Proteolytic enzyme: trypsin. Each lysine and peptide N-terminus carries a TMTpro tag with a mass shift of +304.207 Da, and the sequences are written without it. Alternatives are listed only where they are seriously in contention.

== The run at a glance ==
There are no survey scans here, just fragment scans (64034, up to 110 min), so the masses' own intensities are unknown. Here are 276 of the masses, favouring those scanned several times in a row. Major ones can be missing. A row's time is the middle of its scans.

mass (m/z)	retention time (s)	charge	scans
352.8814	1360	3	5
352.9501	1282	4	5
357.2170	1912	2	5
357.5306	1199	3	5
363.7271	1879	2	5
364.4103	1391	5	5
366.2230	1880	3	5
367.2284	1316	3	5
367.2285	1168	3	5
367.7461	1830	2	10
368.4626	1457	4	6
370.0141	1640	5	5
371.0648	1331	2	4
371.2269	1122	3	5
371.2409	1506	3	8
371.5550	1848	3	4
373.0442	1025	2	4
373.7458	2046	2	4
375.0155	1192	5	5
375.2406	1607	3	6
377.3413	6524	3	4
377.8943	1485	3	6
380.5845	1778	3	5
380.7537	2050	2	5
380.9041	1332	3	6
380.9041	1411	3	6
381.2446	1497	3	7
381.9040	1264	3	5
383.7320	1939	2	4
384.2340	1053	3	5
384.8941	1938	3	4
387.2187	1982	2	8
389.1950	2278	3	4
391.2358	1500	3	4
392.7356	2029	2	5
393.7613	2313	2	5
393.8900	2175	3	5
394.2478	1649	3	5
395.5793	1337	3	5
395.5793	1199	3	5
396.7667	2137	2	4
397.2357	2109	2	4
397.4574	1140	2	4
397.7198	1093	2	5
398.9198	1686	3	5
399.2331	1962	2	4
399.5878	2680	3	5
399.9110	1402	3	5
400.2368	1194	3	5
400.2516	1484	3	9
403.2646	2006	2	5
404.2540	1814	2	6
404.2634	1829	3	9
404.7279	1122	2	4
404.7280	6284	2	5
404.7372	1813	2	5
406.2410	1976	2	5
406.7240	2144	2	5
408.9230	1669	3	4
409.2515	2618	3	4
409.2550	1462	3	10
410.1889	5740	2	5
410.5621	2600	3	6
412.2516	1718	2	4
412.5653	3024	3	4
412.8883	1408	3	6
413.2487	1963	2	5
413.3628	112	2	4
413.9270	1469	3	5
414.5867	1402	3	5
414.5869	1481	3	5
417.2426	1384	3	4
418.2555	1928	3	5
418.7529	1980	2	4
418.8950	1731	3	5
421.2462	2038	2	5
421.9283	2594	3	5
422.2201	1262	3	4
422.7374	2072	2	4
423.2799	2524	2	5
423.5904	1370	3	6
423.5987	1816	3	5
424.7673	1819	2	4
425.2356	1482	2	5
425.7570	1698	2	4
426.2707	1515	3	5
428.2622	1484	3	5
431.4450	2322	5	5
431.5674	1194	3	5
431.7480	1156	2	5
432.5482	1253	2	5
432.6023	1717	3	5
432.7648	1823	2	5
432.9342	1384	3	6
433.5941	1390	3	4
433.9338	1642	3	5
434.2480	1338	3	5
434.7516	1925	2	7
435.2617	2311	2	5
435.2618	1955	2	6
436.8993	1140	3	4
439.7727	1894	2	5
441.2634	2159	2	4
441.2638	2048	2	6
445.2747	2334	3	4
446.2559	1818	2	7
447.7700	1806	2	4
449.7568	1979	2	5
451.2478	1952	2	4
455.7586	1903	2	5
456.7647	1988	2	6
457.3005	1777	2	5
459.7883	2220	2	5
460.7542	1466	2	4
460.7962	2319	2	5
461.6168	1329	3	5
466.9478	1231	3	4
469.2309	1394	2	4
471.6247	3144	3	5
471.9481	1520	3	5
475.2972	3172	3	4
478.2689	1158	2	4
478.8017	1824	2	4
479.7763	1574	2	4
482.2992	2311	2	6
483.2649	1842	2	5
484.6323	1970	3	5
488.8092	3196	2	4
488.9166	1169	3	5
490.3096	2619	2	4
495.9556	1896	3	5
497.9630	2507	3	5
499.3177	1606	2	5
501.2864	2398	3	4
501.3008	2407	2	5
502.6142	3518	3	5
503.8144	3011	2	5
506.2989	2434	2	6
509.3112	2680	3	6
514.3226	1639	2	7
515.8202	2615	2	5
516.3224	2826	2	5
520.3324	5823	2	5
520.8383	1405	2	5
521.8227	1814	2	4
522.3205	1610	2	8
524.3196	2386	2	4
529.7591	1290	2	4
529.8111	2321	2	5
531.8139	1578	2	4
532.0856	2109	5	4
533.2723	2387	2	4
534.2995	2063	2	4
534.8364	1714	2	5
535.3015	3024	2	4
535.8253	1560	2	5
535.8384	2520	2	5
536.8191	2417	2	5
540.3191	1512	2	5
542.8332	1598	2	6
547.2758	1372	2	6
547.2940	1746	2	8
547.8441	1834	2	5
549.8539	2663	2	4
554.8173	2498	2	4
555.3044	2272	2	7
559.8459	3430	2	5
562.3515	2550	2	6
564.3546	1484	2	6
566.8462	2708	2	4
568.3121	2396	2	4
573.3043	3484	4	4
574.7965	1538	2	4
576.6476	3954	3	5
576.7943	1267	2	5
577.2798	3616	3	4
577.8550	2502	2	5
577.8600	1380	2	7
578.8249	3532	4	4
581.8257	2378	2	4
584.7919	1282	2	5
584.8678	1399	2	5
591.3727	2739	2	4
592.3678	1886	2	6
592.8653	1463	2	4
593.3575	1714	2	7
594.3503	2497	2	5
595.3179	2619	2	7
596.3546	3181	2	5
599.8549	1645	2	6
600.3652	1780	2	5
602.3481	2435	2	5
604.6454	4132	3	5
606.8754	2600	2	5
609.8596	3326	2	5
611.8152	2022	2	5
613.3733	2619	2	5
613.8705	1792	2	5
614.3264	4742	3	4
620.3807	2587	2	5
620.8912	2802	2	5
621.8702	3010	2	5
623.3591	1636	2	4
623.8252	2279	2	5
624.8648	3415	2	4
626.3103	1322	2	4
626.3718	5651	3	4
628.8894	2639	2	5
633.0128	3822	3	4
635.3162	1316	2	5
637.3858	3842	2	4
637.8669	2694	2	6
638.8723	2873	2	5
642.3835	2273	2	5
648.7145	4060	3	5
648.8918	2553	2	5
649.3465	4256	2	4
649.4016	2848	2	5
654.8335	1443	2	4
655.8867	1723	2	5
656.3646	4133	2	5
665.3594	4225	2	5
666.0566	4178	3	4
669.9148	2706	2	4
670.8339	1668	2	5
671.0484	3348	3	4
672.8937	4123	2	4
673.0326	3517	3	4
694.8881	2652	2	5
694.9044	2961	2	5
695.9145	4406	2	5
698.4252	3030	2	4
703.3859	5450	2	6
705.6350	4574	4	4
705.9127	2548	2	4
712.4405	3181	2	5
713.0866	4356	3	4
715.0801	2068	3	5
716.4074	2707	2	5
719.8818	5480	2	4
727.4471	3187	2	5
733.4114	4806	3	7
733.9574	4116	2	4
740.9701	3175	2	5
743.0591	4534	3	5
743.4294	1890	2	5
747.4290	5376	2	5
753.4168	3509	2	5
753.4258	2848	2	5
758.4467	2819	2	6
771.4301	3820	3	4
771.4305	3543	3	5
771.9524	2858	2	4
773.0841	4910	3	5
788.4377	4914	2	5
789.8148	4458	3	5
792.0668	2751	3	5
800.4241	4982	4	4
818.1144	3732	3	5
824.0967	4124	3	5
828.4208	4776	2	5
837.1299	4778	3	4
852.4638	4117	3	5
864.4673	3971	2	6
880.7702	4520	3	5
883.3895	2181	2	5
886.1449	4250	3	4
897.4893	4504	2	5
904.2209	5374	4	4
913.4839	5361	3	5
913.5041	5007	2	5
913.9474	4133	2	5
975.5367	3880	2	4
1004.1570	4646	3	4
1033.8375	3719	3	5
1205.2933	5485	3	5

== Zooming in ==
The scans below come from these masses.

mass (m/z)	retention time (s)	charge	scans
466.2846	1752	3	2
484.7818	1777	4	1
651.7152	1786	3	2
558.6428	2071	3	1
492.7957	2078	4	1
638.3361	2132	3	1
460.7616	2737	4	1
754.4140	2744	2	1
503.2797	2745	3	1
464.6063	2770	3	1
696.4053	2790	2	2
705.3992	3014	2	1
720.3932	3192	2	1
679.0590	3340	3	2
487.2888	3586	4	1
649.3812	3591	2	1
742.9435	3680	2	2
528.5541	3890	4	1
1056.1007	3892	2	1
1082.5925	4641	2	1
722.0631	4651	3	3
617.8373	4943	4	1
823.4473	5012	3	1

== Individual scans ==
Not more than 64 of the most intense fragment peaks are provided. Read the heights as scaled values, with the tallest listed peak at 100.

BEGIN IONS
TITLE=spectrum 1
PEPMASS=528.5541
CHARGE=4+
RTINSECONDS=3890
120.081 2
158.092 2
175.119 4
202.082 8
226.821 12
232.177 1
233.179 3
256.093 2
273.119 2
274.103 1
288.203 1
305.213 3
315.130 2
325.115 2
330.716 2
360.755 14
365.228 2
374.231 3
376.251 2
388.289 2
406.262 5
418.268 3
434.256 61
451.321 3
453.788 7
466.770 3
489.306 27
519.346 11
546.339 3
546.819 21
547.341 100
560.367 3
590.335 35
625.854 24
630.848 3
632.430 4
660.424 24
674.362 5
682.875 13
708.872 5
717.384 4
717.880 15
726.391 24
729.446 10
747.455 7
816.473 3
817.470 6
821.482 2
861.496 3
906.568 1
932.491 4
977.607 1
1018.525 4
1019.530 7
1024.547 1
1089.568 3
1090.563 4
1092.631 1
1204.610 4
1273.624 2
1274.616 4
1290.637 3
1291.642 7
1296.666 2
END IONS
Peptide: ELISNASDAADKLR (99%)
What each peak is: 547.341 -> b2+, 434.256 -> b1+, 590.335 -> y8++, 489.306 -> y6++, 625.854 -> y9++, 726.391 -> y11++, 660.424 -> b3+, 546.819 -> y7++, 717.880 -> y11-NH3++, 360.755 -> y3++, 682.875 -> y10++, 519.346 -> a2+, 729.446 -> b4-H2O+, 202.082 -> SN internal, 747.455 -> b4+, 453.788 -> y5++, 674.362 -> y10-NH3++, 406.262 -> a1+, 175.119 -> y1+, 632.430 -> a3+, 717.384 -> y11-H2O++, 305.213 -> cleaved tag, 418.268 -> y4++, 861.496 -> b5+, 158.092 -> y1-NH3+, 273.119 -> SNA internal, 256.093 -> ASD-H2O internal, 906.568 -> y5+, 274.103 -> ASD internal, 1092.631 -> y7+, 977.607 -> y6+, 288.203 -> y2+

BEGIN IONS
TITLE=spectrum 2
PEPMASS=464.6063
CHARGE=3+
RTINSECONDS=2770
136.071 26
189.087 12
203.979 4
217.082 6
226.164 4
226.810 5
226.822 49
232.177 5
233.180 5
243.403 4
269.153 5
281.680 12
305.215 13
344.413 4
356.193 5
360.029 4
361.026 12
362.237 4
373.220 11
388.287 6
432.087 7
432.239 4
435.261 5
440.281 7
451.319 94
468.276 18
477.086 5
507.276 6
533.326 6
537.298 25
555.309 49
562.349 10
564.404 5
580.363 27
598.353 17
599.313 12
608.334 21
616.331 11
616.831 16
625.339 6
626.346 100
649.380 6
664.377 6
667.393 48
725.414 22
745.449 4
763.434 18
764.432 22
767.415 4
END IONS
Peptide: YSAVSEK (98%)
What each peak is: 626.346 -> b3+, 451.319 -> y1+, 555.309 -> b2+, 667.393 -> y3+, 580.363 -> y2+, 537.298 -> b2-H2O+, 725.414 -> b4+, 608.334 -> b3-H2O+, 468.276 -> b1+, 598.353 -> a3+, 305.215 -> cleaved tag, 281.680 -> y2-H2O++, 189.087 -> SE-CO internal, 562.349 -> y2-H2O+, 440.281 -> a1+, 649.380 -> y3-H2O+, 217.082 -> SE internal, 226.164 -> y1++

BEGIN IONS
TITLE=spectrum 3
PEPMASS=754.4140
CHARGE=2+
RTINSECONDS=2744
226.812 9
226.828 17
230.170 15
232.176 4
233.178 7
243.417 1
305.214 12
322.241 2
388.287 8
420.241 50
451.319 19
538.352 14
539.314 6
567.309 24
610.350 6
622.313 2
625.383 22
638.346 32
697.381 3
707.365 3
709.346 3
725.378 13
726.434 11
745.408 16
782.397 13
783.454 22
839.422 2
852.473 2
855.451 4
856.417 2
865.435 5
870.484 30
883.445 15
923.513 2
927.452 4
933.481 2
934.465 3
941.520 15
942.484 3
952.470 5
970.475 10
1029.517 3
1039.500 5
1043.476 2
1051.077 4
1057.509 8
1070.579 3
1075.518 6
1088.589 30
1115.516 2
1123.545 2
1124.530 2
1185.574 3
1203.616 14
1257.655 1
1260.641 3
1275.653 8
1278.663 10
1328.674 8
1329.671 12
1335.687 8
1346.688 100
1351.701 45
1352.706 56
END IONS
Peptide: DFASGTSSK (99%)
What each peak is: 420.241 -> b1+, 638.346 -> b3+, 870.484 -> y6+, 1088.589 -> y8+, 567.309 -> b2+, 625.383 -> y3+, 783.454 -> y5+, 451.319 -> y1+, 745.408 -> precursor-H2O++, 941.520 -> y7+, 883.445 -> b6+, 538.352 -> y2+, 782.397 -> b5+, 725.378 -> b4+, 305.214 -> cleaved tag, 726.434 -> y4+, 970.475 -> b7+, 1057.509 -> b8+, 610.350 -> a3+, 539.314 -> a2+, 865.435 -> b6-H2O+, 952.470 -> b7-H2O+, 1039.500 -> b8-H2O+, 855.451 -> a6+, 697.381 -> a4+, 1029.517 -> a8+, 707.365 -> b4-H2O+, 1070.579 -> y8-H2O+, 942.484 -> a7+, 852.473 -> y6-H2O+, 923.513 -> y7-H2O+

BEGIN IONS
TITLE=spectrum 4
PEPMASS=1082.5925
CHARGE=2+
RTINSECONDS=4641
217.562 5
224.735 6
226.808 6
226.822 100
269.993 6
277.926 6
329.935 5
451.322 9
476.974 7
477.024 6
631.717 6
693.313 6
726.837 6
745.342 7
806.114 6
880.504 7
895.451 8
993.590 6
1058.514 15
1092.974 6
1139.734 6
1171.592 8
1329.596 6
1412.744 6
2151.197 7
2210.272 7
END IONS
Peptide: FEEGQYILQTAEK (99%)
What each peak is: 1058.514 -> b6+, 451.322 -> y1+, 1171.592 -> b7+, 895.451 -> b5+, 880.504 -> y5+, 993.590 -> y6+, 1412.744 -> b9+

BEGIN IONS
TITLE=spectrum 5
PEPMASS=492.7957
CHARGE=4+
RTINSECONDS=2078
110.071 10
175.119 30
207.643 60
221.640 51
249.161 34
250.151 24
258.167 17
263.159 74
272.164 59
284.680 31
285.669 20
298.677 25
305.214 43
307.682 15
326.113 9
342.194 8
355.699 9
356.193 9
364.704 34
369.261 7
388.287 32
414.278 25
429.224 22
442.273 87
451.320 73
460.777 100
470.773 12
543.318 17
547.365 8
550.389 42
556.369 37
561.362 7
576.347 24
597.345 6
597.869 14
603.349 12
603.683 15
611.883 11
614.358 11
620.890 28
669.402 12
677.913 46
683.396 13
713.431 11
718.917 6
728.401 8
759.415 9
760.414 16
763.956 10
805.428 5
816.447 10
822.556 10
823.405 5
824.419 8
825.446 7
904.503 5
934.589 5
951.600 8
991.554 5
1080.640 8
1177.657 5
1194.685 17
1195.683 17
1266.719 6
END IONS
Peptide: HTANEEKVK (99%)
What each peak is: 442.273 -> b1+, 263.159 -> b2-H2O++, 451.320 -> y1+, 272.164 -> b2++, 221.640 -> b1++, 677.913 -> y6++, 305.214 -> cleaved tag, 550.389 -> y2+, 556.369 -> y4++, 364.704 -> b4++, 620.890 -> y5++, 298.677 -> b3-H2O++, 414.278 -> a1+, 429.224 -> b5++, 543.318 -> b2+, 307.682 -> b3++, 669.402 -> y6-NH3++, 614.358 -> b3+, 713.431 -> y7++, 611.883 -> y5-H2O++, 110.071 -> H immonium, 763.956 -> y8++, 355.699 -> b4-H2O++, 356.193 -> b4-NH3++, 547.365 -> y4-H2O++, 728.401 -> b4+

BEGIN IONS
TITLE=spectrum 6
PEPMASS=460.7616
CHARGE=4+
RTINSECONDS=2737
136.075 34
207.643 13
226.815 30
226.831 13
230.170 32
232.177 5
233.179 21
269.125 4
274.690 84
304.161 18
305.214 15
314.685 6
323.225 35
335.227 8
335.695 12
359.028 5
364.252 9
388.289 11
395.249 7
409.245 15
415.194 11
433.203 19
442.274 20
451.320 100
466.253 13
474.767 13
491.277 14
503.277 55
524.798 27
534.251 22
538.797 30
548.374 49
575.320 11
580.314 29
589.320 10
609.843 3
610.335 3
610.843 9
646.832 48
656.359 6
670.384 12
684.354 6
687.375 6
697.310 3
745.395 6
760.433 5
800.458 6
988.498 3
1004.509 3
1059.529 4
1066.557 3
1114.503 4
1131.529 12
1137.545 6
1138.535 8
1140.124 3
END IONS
Peptide: NREIMGATDPK (99%)
What each peak is: 451.320 -> y1+, 274.690 -> y2++, 503.277 -> b6++, 548.374 -> y2+, 646.832 -> b9++, 538.797 -> b7++, 580.314 -> b8-H2O++, 409.245 -> b4++, 305.214 -> cleaved tag, 474.767 -> b5++, 466.253 -> b5-NH3++, 589.320 -> b8++, 687.375 -> b3-NH3+, 800.458 -> b4-NH3+

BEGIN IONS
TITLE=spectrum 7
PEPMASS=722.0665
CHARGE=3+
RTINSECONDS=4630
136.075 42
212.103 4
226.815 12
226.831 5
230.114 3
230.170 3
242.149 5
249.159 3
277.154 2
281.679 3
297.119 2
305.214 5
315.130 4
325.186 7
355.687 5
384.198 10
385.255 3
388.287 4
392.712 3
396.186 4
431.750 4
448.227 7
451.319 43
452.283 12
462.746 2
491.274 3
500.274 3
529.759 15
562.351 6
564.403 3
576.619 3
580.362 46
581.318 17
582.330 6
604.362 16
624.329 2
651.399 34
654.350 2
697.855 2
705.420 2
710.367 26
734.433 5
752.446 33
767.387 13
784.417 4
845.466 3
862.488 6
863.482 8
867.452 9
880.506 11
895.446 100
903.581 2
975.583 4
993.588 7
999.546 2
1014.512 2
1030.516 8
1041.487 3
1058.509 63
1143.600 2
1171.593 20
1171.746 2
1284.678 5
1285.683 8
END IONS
Same neutral mass as scan 4, at another charge and at about the same time. Recurring here: scan 4's b5+, b6+, b7+, y1+, y5+ and y6+.
Peptide: FEEGQYILQTAEK (99%)
What each peak is: 895.446 -> b5+, 1058.509 -> b6+, 580.362 -> y2+, 451.319 -> y1+, 136.075 -> Y immonium, 651.399 -> y3+, 752.446 -> y4+, 710.367 -> b3+, 1171.593 -> b7+, 767.387 -> b4+, 452.283 -> b1+, 880.506 -> y5+, 867.452 -> a5+, 863.482 -> y5-NH3+, 1030.516 -> a6+, 1285.683 -> b8+ 13C, 993.588 -> y6+, 562.351 -> y2-H2O+, 862.488 -> y5-H2O+, 242.149 -> LQ internal, 1284.678 -> b8+, 734.433 -> y4-H2O+, 305.214 -> cleaved tag, 212.103 -> QT-H2O internal, 431.750 -> y5-H2O++, 975.583 -> y6-H2O+, 315.130 -> EGQ internal, 230.114 -> QT internal, 1041.487 -> b6-NH3+, 281.679 -> y2-H2O++, 249.159 -> YI-CO internal, 1143.600 -> a7+, 297.119 -> EGQ-H2O internal, 277.154 -> YI internal

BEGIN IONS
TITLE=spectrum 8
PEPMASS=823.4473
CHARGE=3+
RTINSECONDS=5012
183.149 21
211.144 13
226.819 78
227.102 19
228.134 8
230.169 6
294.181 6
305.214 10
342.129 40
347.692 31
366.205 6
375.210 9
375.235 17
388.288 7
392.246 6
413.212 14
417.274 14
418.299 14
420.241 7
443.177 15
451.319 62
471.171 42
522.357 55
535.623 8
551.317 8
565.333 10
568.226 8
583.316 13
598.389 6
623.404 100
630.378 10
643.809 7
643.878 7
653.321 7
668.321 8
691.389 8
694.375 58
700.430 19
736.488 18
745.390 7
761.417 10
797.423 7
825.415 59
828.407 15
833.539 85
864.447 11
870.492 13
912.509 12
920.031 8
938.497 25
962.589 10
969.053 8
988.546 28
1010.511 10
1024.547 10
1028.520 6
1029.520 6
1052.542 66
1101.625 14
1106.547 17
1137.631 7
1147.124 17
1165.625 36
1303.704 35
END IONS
Peptide: IM(ox)EMLNIPEDEPITAK (99%)
What each peak is: 623.404 -> y3+, 833.539 -> y5+, 1052.542 -> b6+, 451.319 -> y1+, 825.415 -> b4+, 694.375 -> b3+, 522.357 -> y2+, 471.171 -> PEDE internal, 342.129 -> PED internal, 1165.625 -> b7+, 1303.704 -> y9+, 988.546 -> b6-CH4SO+, 938.497 -> b5+, 183.149 -> IP-CO internal, 227.102 -> PE internal, 736.488 -> y4+, 417.274 -> y5++, 1101.625 -> b7-CH4SO+, 418.299 -> b1+, 211.144 -> IP internal, 630.378 -> b3-CH4SO+, 761.417 -> b4-CH4SO+, 305.214 -> cleaved tag, 565.333 -> b2+, 1024.547 -> a6+, 962.589 -> y6+, 228.134 -> LN internal, 568.226 -> PEDEP internal, 1137.631 -> a7+, 797.423 -> a4+

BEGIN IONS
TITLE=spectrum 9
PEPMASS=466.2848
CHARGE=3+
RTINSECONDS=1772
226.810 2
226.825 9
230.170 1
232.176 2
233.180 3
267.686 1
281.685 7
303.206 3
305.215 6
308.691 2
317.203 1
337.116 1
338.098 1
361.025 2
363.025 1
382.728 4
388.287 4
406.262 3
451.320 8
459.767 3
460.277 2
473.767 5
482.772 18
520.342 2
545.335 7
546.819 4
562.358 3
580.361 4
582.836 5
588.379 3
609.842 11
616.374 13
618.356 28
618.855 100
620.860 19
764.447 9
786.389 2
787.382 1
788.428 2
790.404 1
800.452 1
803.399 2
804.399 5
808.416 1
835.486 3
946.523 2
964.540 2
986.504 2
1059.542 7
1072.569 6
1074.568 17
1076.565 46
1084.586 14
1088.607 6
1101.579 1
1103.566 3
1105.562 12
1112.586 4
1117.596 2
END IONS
Peptide: TRAPSEK (98%)
What each peak is: 616.374 -> b3-NH3+, 764.447 -> y4+, 451.320 -> y1+, 545.335 -> b2-NH3+, 281.685 -> b2++, 305.215 -> cleaved tag, 473.767 -> b6++, 580.361 -> y2+, 382.728 -> y4++, 406.262 -> b1+, 835.486 -> y5+, 562.358 -> b2+, 460.277 -> precursor-H2O+++, 308.691 -> b3-NH3++, 946.523 -> b6+, 800.452 -> b5-NH3+, 317.203 -> b3++

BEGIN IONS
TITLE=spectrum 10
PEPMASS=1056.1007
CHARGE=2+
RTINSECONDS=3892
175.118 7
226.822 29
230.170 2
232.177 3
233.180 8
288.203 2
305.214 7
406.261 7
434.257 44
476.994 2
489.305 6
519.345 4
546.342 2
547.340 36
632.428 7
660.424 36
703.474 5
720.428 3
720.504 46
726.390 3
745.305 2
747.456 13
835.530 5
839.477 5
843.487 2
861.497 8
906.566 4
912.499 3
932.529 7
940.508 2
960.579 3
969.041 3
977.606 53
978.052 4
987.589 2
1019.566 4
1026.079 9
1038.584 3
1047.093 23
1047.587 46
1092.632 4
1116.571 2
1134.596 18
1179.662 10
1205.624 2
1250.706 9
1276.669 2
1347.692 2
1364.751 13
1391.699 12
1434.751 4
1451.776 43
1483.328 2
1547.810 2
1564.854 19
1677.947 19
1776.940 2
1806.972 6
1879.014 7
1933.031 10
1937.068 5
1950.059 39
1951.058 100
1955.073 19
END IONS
Same neutral mass as scan 1, in a different charge state and at about the same time. The peaks in common include that scan's b4+, b5+, y1+, y2+, y5+, y6+, y7+ and y11++.
Peptide: ELISNASDAADKLR (99%)
What each peak is: 977.606 -> y6+, 1047.587 -> precursor-NH3++, 720.504 -> y3+, 434.257 -> b1+, 1451.776 -> y11+, 547.340 -> b2+, 660.424 -> b3+, 1047.093 -> precursor-H2O++, 1564.854 -> y12+, 1677.947 -> y13+, 1134.596 -> b8+, 747.456 -> b4+, 1364.751 -> y10+, 1391.699 -> b11+, 1179.662 -> y8+, 1250.706 -> y9+, 861.497 -> b5+, 932.529 -> b6+, 406.261 -> a1+, 175.118 -> y1+, 305.214 -> cleaved tag, 632.428 -> a3+, 1806.972 -> b12-NH3+, 703.474 -> y3-NH3+, 1937.068 -> b13+, 839.477 -> y13++, 835.530 -> y4+, 519.345 -> a2+, 1092.632 -> y7+, 906.566 -> y5+, 1434.751 -> y11-NH3+, 1019.566 -> b7+, 912.499 -> b12++, 726.390 -> y11++, 969.041 -> b13++, 960.579 -> y6-NH3+, 1205.624 -> b9+, 1276.669 -> b10+, 843.487 -> b5-H2O+, 288.203 -> y2+

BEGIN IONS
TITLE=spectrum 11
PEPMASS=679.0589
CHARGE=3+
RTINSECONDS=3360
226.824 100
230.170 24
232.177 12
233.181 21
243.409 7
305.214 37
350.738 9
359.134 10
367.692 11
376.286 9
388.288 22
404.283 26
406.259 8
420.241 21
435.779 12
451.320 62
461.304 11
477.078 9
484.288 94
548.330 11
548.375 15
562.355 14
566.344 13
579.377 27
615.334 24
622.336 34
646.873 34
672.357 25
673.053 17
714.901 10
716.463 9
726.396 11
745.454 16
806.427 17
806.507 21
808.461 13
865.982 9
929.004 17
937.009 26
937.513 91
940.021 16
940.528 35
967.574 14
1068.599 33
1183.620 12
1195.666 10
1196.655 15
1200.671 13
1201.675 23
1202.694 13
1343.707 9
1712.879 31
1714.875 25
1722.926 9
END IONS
Peptide: DKN(deam)FDNIQK (99%)
What each peak is: 484.288 -> b3++, 451.320 -> y1+, 305.214 -> cleaved tag, 1068.599 -> y6+, 579.377 -> y2+, 672.357 -> b6++, 615.334 -> b5++, 420.241 -> b1+, 806.507 -> y4+, 673.053 -> precursor-H2O+++, 562.355 -> y2-NH3+, 967.574 -> b3+, 808.461 -> y8++, 1183.620 -> y7+, 1343.707 -> b6+

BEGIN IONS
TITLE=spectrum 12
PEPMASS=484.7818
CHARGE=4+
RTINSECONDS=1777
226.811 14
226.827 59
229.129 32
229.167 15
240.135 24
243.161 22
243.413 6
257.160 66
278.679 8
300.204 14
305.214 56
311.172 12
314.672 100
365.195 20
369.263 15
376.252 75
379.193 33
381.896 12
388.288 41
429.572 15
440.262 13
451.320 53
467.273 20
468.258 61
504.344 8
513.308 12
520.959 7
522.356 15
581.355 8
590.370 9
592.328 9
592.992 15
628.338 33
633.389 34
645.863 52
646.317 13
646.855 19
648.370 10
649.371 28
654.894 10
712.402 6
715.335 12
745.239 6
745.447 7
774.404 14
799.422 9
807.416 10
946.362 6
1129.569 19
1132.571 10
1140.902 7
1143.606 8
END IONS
Peptide: AHDEKN(-nh3)QAK (40%) or AHDEKNQ(-nh3)AK (35%)
The doubt is over which residue is modified.
What each peak is (top candidate): 314.672 -> b3++, 376.252 -> b1+, 257.160 -> b2++, 305.214 -> cleaved tag, 451.320 -> y1+, 633.389 -> y3-NH3+, 628.338 -> b3+, 379.193 -> b4++, 429.572 -> b6+++, 522.356 -> y2+, 513.308 -> b2+, 654.894 -> y6++, 590.370 -> y5++, 504.344 -> y2-H2O+, 520.959 -> y8+++, 712.402 -> y7++

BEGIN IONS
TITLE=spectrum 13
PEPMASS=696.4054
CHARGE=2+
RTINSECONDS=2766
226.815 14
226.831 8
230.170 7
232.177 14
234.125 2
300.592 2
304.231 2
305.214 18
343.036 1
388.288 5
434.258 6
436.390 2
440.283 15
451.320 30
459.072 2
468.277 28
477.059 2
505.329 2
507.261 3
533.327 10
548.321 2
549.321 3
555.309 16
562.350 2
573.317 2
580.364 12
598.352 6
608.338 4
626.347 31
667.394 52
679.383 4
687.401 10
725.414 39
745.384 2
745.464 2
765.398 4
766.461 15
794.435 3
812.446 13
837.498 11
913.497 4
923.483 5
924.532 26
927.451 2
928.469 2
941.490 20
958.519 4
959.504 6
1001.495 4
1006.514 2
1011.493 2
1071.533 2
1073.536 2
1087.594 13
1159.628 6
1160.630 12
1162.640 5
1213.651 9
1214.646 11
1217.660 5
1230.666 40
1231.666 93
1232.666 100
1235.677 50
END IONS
The same neutral mass as scan 2, at another charge and at about the same time. Shared peaks include scan 2's b1+, b2+, b3+, b4+, y1+, y2+ and y3+.
Peptide: YSAVSEK (99%)
What each peak is: 667.394 -> y3+, 725.414 -> b4+, 626.347 -> b3+, 451.320 -> y1+, 468.277 -> b1+, 924.532 -> y6+, 941.490 -> b6+, 305.214 -> cleaved tag, 555.309 -> b2+, 766.461 -> y4+, 440.283 -> a1+, 812.446 -> b5+, 580.364 -> y2+, 837.498 -> y5+, 687.401 -> precursor-H2O++, 598.352 -> a3+, 923.483 -> b6-H2O+, 913.497 -> a6+, 608.338 -> b3-H2O+, 794.435 -> b5-H2O+, 562.350 -> y2-H2O+

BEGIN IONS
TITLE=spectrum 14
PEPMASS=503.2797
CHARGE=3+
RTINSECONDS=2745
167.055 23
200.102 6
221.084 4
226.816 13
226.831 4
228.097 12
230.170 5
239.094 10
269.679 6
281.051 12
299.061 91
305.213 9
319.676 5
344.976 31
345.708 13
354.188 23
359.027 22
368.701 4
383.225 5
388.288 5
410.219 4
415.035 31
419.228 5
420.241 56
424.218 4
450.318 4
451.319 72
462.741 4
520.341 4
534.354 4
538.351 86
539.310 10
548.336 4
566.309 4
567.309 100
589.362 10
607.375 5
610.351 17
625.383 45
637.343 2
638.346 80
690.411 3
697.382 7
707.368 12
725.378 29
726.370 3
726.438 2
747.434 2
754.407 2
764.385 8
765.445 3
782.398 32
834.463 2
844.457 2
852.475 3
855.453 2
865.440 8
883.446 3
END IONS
The same neutral mass as scan 3, at another charge and at about the same time. The peaks in common include that scan's b3+, b4+, b5+, b6+, y1+, y2+, y3+ and y4+.
Peptide: DFASGTSSK (99%)
What each peak is: 567.309 -> b2+, 538.351 -> y2+, 638.346 -> b3+, 451.319 -> y1+, 420.241 -> b1+, 625.383 -> y3+, 782.398 -> b5+, 725.378 -> b4+, 610.351 -> a3+, 707.368 -> b4-H2O+, 539.310 -> a2+, 305.213 -> cleaved tag, 865.440 -> b6-H2O+, 764.385 -> b5-H2O+, 697.382 -> a4+, 269.679 -> y2++, 607.375 -> y3-H2O+, 383.225 -> y5-H2O++, 520.341 -> y2-H2O+, 765.445 -> y5-H2O+, 852.475 -> y6-H2O+, 883.446 -> b6+, 726.438 -> y4+, 855.453 -> a6+, 754.407 -> a5+

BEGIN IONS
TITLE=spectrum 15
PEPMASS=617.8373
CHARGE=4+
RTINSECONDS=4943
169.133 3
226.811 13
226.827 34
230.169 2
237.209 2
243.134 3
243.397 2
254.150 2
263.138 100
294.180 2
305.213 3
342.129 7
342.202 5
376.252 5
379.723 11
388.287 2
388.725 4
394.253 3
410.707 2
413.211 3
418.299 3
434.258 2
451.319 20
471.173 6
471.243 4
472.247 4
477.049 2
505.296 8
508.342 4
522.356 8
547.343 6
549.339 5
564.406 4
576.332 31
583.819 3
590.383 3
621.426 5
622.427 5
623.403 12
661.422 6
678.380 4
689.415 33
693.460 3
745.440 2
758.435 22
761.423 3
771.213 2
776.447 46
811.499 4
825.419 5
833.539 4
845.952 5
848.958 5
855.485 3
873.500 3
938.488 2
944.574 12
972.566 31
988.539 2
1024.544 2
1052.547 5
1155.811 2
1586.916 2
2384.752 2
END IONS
Same neutral mass as scan 8, at another charge. A modification may sit on another residue here, which would move the fragments between the two sites. The peaks in common include scan 8's b1+, b4+, b6+, y1+, y2+, y3+ and y5+.
Peptide: IMEM(ox)LNIPEDEPITAK (90%)
What each peak is: 451.319 -> y1+, 944.574 -> y6-H2O+, 623.403 -> y3+, 522.356 -> y2+, 549.339 -> b2+, 1052.547 -> b6+, 825.419 -> b4+, 833.539 -> y5+, 678.380 -> b3+, 418.299 -> b1+, 305.213 -> cleaved tag, 761.423 -> b4-CH4SO+, 988.539 -> b6-CH4SO+, 1024.544 -> a6+

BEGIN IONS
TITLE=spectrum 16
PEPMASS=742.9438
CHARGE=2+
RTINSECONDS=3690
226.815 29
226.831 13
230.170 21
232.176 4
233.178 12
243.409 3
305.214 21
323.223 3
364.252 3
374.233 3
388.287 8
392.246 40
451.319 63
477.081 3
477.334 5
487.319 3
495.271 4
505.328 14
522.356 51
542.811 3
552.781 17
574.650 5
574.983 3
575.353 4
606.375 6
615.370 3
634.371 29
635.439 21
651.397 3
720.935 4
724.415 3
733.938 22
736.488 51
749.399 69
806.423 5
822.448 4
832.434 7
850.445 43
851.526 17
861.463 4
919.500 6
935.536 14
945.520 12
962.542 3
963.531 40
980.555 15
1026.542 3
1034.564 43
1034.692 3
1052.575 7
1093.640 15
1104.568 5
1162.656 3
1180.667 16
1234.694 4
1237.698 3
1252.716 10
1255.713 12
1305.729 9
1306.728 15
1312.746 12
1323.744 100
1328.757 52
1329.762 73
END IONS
Peptide: SLEDTLAK (99%)
What each peak is: 749.399 -> b4+, 451.319 -> y1+, 522.356 -> y2+, 736.488 -> y4+, 850.445 -> b5+, 1034.564 -> b7+, 963.531 -> b6+, 392.246 -> b1+, 634.371 -> b3+, 733.938 -> precursor-H2O++, 305.214 -> cleaved tag, 635.439 -> y3+, 1093.640 -> y7+, 980.555 -> y6+, 505.328 -> b2+, 935.536 -> a6+, 945.520 -> b6-H2O+, 832.434 -> b5-H2O+, 606.375 -> a3+, 477.334 -> a2+, 822.448 -> a5+, 364.252 -> a1+, 962.542 -> y6-H2O+, 487.319 -> b2-H2O+

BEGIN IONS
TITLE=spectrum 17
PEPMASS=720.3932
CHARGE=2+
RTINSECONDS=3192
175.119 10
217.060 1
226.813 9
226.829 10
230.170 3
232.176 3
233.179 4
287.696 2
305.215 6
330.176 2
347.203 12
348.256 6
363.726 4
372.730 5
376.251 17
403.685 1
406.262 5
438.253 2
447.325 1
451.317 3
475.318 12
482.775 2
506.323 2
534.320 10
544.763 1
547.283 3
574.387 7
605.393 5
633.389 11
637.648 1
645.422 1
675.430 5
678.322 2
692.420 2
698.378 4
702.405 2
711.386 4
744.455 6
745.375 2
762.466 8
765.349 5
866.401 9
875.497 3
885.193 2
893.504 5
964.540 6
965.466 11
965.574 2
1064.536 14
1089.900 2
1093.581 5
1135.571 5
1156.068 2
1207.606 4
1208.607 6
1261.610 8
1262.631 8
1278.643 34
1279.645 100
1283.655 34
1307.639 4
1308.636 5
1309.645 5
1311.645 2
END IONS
Peptide: AVVTSMAETAR (99%)
What each peak is: 376.251 -> b1+, 1064.536 -> y10+, 475.318 -> b2+, 347.203 -> y3+, 965.466 -> y9+, 175.119 -> y1+, 866.401 -> y8+, 762.466 -> b5+, 574.387 -> b3+, 305.215 -> cleaved tag, 744.455 -> b5-H2O+, 348.256 -> a1+, 964.540 -> b7+, 765.349 -> y7+, 893.504 -> b6+, 675.430 -> b4+, 1093.581 -> b8+, 711.386 -> precursor-H2O++, 875.497 -> b6-H2O+, 547.283 -> y5+, 678.322 -> y6+, 330.176 -> y3-NH3+, 447.325 -> a2+

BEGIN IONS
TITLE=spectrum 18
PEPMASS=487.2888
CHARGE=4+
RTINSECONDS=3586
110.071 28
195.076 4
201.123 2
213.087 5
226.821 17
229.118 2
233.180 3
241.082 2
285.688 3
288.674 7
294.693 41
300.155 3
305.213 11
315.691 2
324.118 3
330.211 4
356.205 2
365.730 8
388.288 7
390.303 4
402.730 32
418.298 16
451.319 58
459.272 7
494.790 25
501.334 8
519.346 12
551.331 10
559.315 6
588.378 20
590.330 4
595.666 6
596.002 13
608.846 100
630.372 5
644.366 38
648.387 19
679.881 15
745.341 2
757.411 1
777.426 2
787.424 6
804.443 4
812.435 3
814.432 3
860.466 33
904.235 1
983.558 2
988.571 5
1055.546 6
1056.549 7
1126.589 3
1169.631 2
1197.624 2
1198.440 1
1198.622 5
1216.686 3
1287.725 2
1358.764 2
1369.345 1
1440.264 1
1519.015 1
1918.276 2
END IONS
Peptide: RDIDLALDAAHK (99%)
What each peak is: 608.846 -> b8++, 451.319 -> y1+, 294.693 -> y2++, 644.366 -> b9++, 402.730 -> b4++, 110.071 -> H immonium, 494.790 -> b6++, 588.378 -> y2+, 679.881 -> b10++, 305.213 -> cleaved tag, 551.331 -> b7++, 365.730 -> y4++, 459.272 -> b5++, 288.674 -> b2++, 787.424 -> b4-NH3+, 559.315 -> b2-NH3+, 988.571 -> b6+, 330.211 -> y3++, 1216.686 -> b8+, 300.155 -> DLA internal, 229.118 -> DI internal, 1358.764 -> b10+, 201.123 -> DI-CO internal, 1287.725 -> b9+

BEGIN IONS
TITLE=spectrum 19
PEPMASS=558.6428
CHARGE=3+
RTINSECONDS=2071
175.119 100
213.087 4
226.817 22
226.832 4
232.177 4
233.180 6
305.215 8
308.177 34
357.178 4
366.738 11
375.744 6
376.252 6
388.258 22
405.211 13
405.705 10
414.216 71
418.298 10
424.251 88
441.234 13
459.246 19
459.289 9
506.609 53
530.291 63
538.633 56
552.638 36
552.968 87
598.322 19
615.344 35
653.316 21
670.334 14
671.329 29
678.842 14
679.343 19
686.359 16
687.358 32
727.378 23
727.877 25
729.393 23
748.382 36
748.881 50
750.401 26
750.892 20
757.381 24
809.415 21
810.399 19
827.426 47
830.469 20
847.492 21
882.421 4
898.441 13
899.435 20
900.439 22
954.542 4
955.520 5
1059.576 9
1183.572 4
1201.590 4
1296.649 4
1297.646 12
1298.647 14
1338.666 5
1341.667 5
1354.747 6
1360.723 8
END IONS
Peptide: LTGRDPDFHRR (99%)
What each peak is: 175.119 -> y1+, 424.251 -> b5++, 552.968 -> precursor-NH3+++, 414.216 -> y6++, 530.291 -> b7++, 827.426 -> y6+, 552.638 -> precursor-H2O+++, 615.344 -> y4+, 308.177 -> y4++, 750.401 -> b10++, 847.492 -> b5+, 653.316 -> PDFHR internal, 809.415 -> y6-H2O+, 830.469 -> b5-NH3+, 810.399 -> y6-NH3+, 598.322 -> y4-NH3+, 405.211 -> y6-H2O++, 441.234 -> FHR internal, 366.738 -> b4++, 418.298 -> b1+, 405.705 -> y6-NH3++, 1059.576 -> b7+, 305.215 -> cleaved tag, 357.178 -> y5-NH3++, 213.087 -> DP internal

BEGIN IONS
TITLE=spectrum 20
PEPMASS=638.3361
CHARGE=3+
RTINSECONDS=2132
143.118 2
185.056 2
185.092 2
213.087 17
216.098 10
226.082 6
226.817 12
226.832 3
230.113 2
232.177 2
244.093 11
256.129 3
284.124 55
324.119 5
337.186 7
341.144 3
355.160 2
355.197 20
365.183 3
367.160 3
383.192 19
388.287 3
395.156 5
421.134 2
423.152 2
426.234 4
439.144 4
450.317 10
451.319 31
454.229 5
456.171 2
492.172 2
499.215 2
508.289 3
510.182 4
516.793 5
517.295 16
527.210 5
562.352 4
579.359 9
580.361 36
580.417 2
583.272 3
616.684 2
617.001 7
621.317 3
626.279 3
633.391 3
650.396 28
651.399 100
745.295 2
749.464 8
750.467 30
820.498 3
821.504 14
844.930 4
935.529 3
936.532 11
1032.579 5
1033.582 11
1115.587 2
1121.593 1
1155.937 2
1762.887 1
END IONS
Peptide: no confident match

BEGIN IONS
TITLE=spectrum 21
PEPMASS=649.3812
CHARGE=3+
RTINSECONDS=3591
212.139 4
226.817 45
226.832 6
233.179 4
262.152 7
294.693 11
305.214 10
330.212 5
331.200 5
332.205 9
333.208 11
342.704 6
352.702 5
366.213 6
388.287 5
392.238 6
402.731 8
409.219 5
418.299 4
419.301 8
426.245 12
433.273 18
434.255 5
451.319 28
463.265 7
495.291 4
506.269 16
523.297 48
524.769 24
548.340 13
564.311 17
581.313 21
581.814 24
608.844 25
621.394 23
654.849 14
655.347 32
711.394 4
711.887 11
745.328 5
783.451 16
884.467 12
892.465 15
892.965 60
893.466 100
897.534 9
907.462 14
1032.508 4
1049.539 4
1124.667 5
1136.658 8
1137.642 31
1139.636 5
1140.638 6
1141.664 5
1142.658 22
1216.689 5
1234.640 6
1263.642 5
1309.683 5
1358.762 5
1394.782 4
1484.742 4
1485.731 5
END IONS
The same neutral mass as scan 18, at another charge and at about the same time. The peaks in common include scan 18's b4++, b8+, b8++, b10+, y1+, y2++ and y3++.
Peptide: RDIDLALDAAHK (90%)
What each peak is: 451.319 -> y1+, 608.844 -> b8++, 294.693 -> y2++, 305.214 -> cleaved tag, 402.731 -> b4++, 1216.689 -> b8+, 1124.667 -> y8-H2O+, 1358.762 -> b10+, 330.212 -> y3++

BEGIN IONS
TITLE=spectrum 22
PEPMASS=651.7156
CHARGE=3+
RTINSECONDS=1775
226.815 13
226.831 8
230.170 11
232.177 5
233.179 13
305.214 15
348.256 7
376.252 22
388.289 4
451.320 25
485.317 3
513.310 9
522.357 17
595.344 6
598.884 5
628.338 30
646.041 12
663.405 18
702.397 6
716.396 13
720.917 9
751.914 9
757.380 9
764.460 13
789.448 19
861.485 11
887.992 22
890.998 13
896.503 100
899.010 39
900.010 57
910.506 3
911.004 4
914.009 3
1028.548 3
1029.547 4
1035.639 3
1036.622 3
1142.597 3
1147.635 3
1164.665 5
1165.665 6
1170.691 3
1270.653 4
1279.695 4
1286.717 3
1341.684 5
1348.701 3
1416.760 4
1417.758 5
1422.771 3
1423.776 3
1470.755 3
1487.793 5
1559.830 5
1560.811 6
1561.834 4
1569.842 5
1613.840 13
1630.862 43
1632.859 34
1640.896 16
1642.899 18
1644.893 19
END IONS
Peptide: AHDEKNQAK (99%)
What each peak is: 628.338 -> b3+, 451.320 -> y1+, 376.252 -> b1+, 789.448 -> y8++, 663.405 -> y6++, 522.357 -> y2+, 305.214 -> cleaved tag, 716.396 -> b7++, 764.460 -> y4+, 646.041 -> precursor-NH3+++, 513.310 -> b2+, 757.380 -> b4+, 720.917 -> y7++, 751.914 -> b8++, 348.256 -> a1+, 595.344 -> b5++, 598.884 -> y5++, 485.317 -> a2+

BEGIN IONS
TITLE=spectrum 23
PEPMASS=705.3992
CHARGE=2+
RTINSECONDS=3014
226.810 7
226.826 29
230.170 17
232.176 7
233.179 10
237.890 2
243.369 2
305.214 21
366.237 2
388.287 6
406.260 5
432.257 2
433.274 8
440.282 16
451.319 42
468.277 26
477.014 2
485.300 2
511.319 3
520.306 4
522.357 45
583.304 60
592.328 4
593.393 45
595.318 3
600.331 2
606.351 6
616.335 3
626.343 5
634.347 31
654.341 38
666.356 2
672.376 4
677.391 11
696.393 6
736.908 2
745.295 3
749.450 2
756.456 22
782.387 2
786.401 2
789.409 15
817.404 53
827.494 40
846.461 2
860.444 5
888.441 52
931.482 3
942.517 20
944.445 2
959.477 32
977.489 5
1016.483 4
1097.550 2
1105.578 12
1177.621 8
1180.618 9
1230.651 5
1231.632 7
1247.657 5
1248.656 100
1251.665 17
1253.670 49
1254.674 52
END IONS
Peptide: YDAYAAK (99%)
What each peak is: 583.304 -> b2+, 817.404 -> b4+, 888.441 -> b5+, 593.393 -> y3+, 522.357 -> y2+, 451.319 -> y1+, 827.494 -> y5+, 654.341 -> b3+, 959.477 -> b6+, 468.277 -> b1+, 756.456 -> y4+, 305.214 -> cleaved tag, 942.517 -> y6+, 440.282 -> a1+, 789.409 -> a4+, 696.393 -> precursor-H2O++, 860.444 -> a5+, 626.343 -> a3+, 931.482 -> a6+

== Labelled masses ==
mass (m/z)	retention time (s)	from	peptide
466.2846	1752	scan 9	TRAPSEK
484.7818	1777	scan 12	AHDEKN(-nh3)QAK (only a guess)
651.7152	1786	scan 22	AHDEKNQAK
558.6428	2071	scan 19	LTGRDPDFHRR
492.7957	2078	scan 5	HTANEEKVK
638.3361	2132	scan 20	no label
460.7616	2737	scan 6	NREIMGATDPK
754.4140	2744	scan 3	DFASGTSSK
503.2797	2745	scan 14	DFASGTSSK
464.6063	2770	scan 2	YSAVSEK
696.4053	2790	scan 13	YSAVSEK
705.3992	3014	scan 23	YDAYAAK
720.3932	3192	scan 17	AVVTSMAETAR
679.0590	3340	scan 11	DKN(deam)FDNIQK
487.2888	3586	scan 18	RDIDLALDAAHK
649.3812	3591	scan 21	RDIDLALDAAHK
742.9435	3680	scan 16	SLEDTLAK
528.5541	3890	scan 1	ELISNASDAADKLR
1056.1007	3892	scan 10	ELISNASDAADKLR
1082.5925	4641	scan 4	FEEGQYILQTAEK
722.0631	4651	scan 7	FEEGQYILQTAEK
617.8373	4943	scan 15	IMEM(ox)LNIPEDEPITAK
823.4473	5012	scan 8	IM(ox)EMLNIPEDEPITAK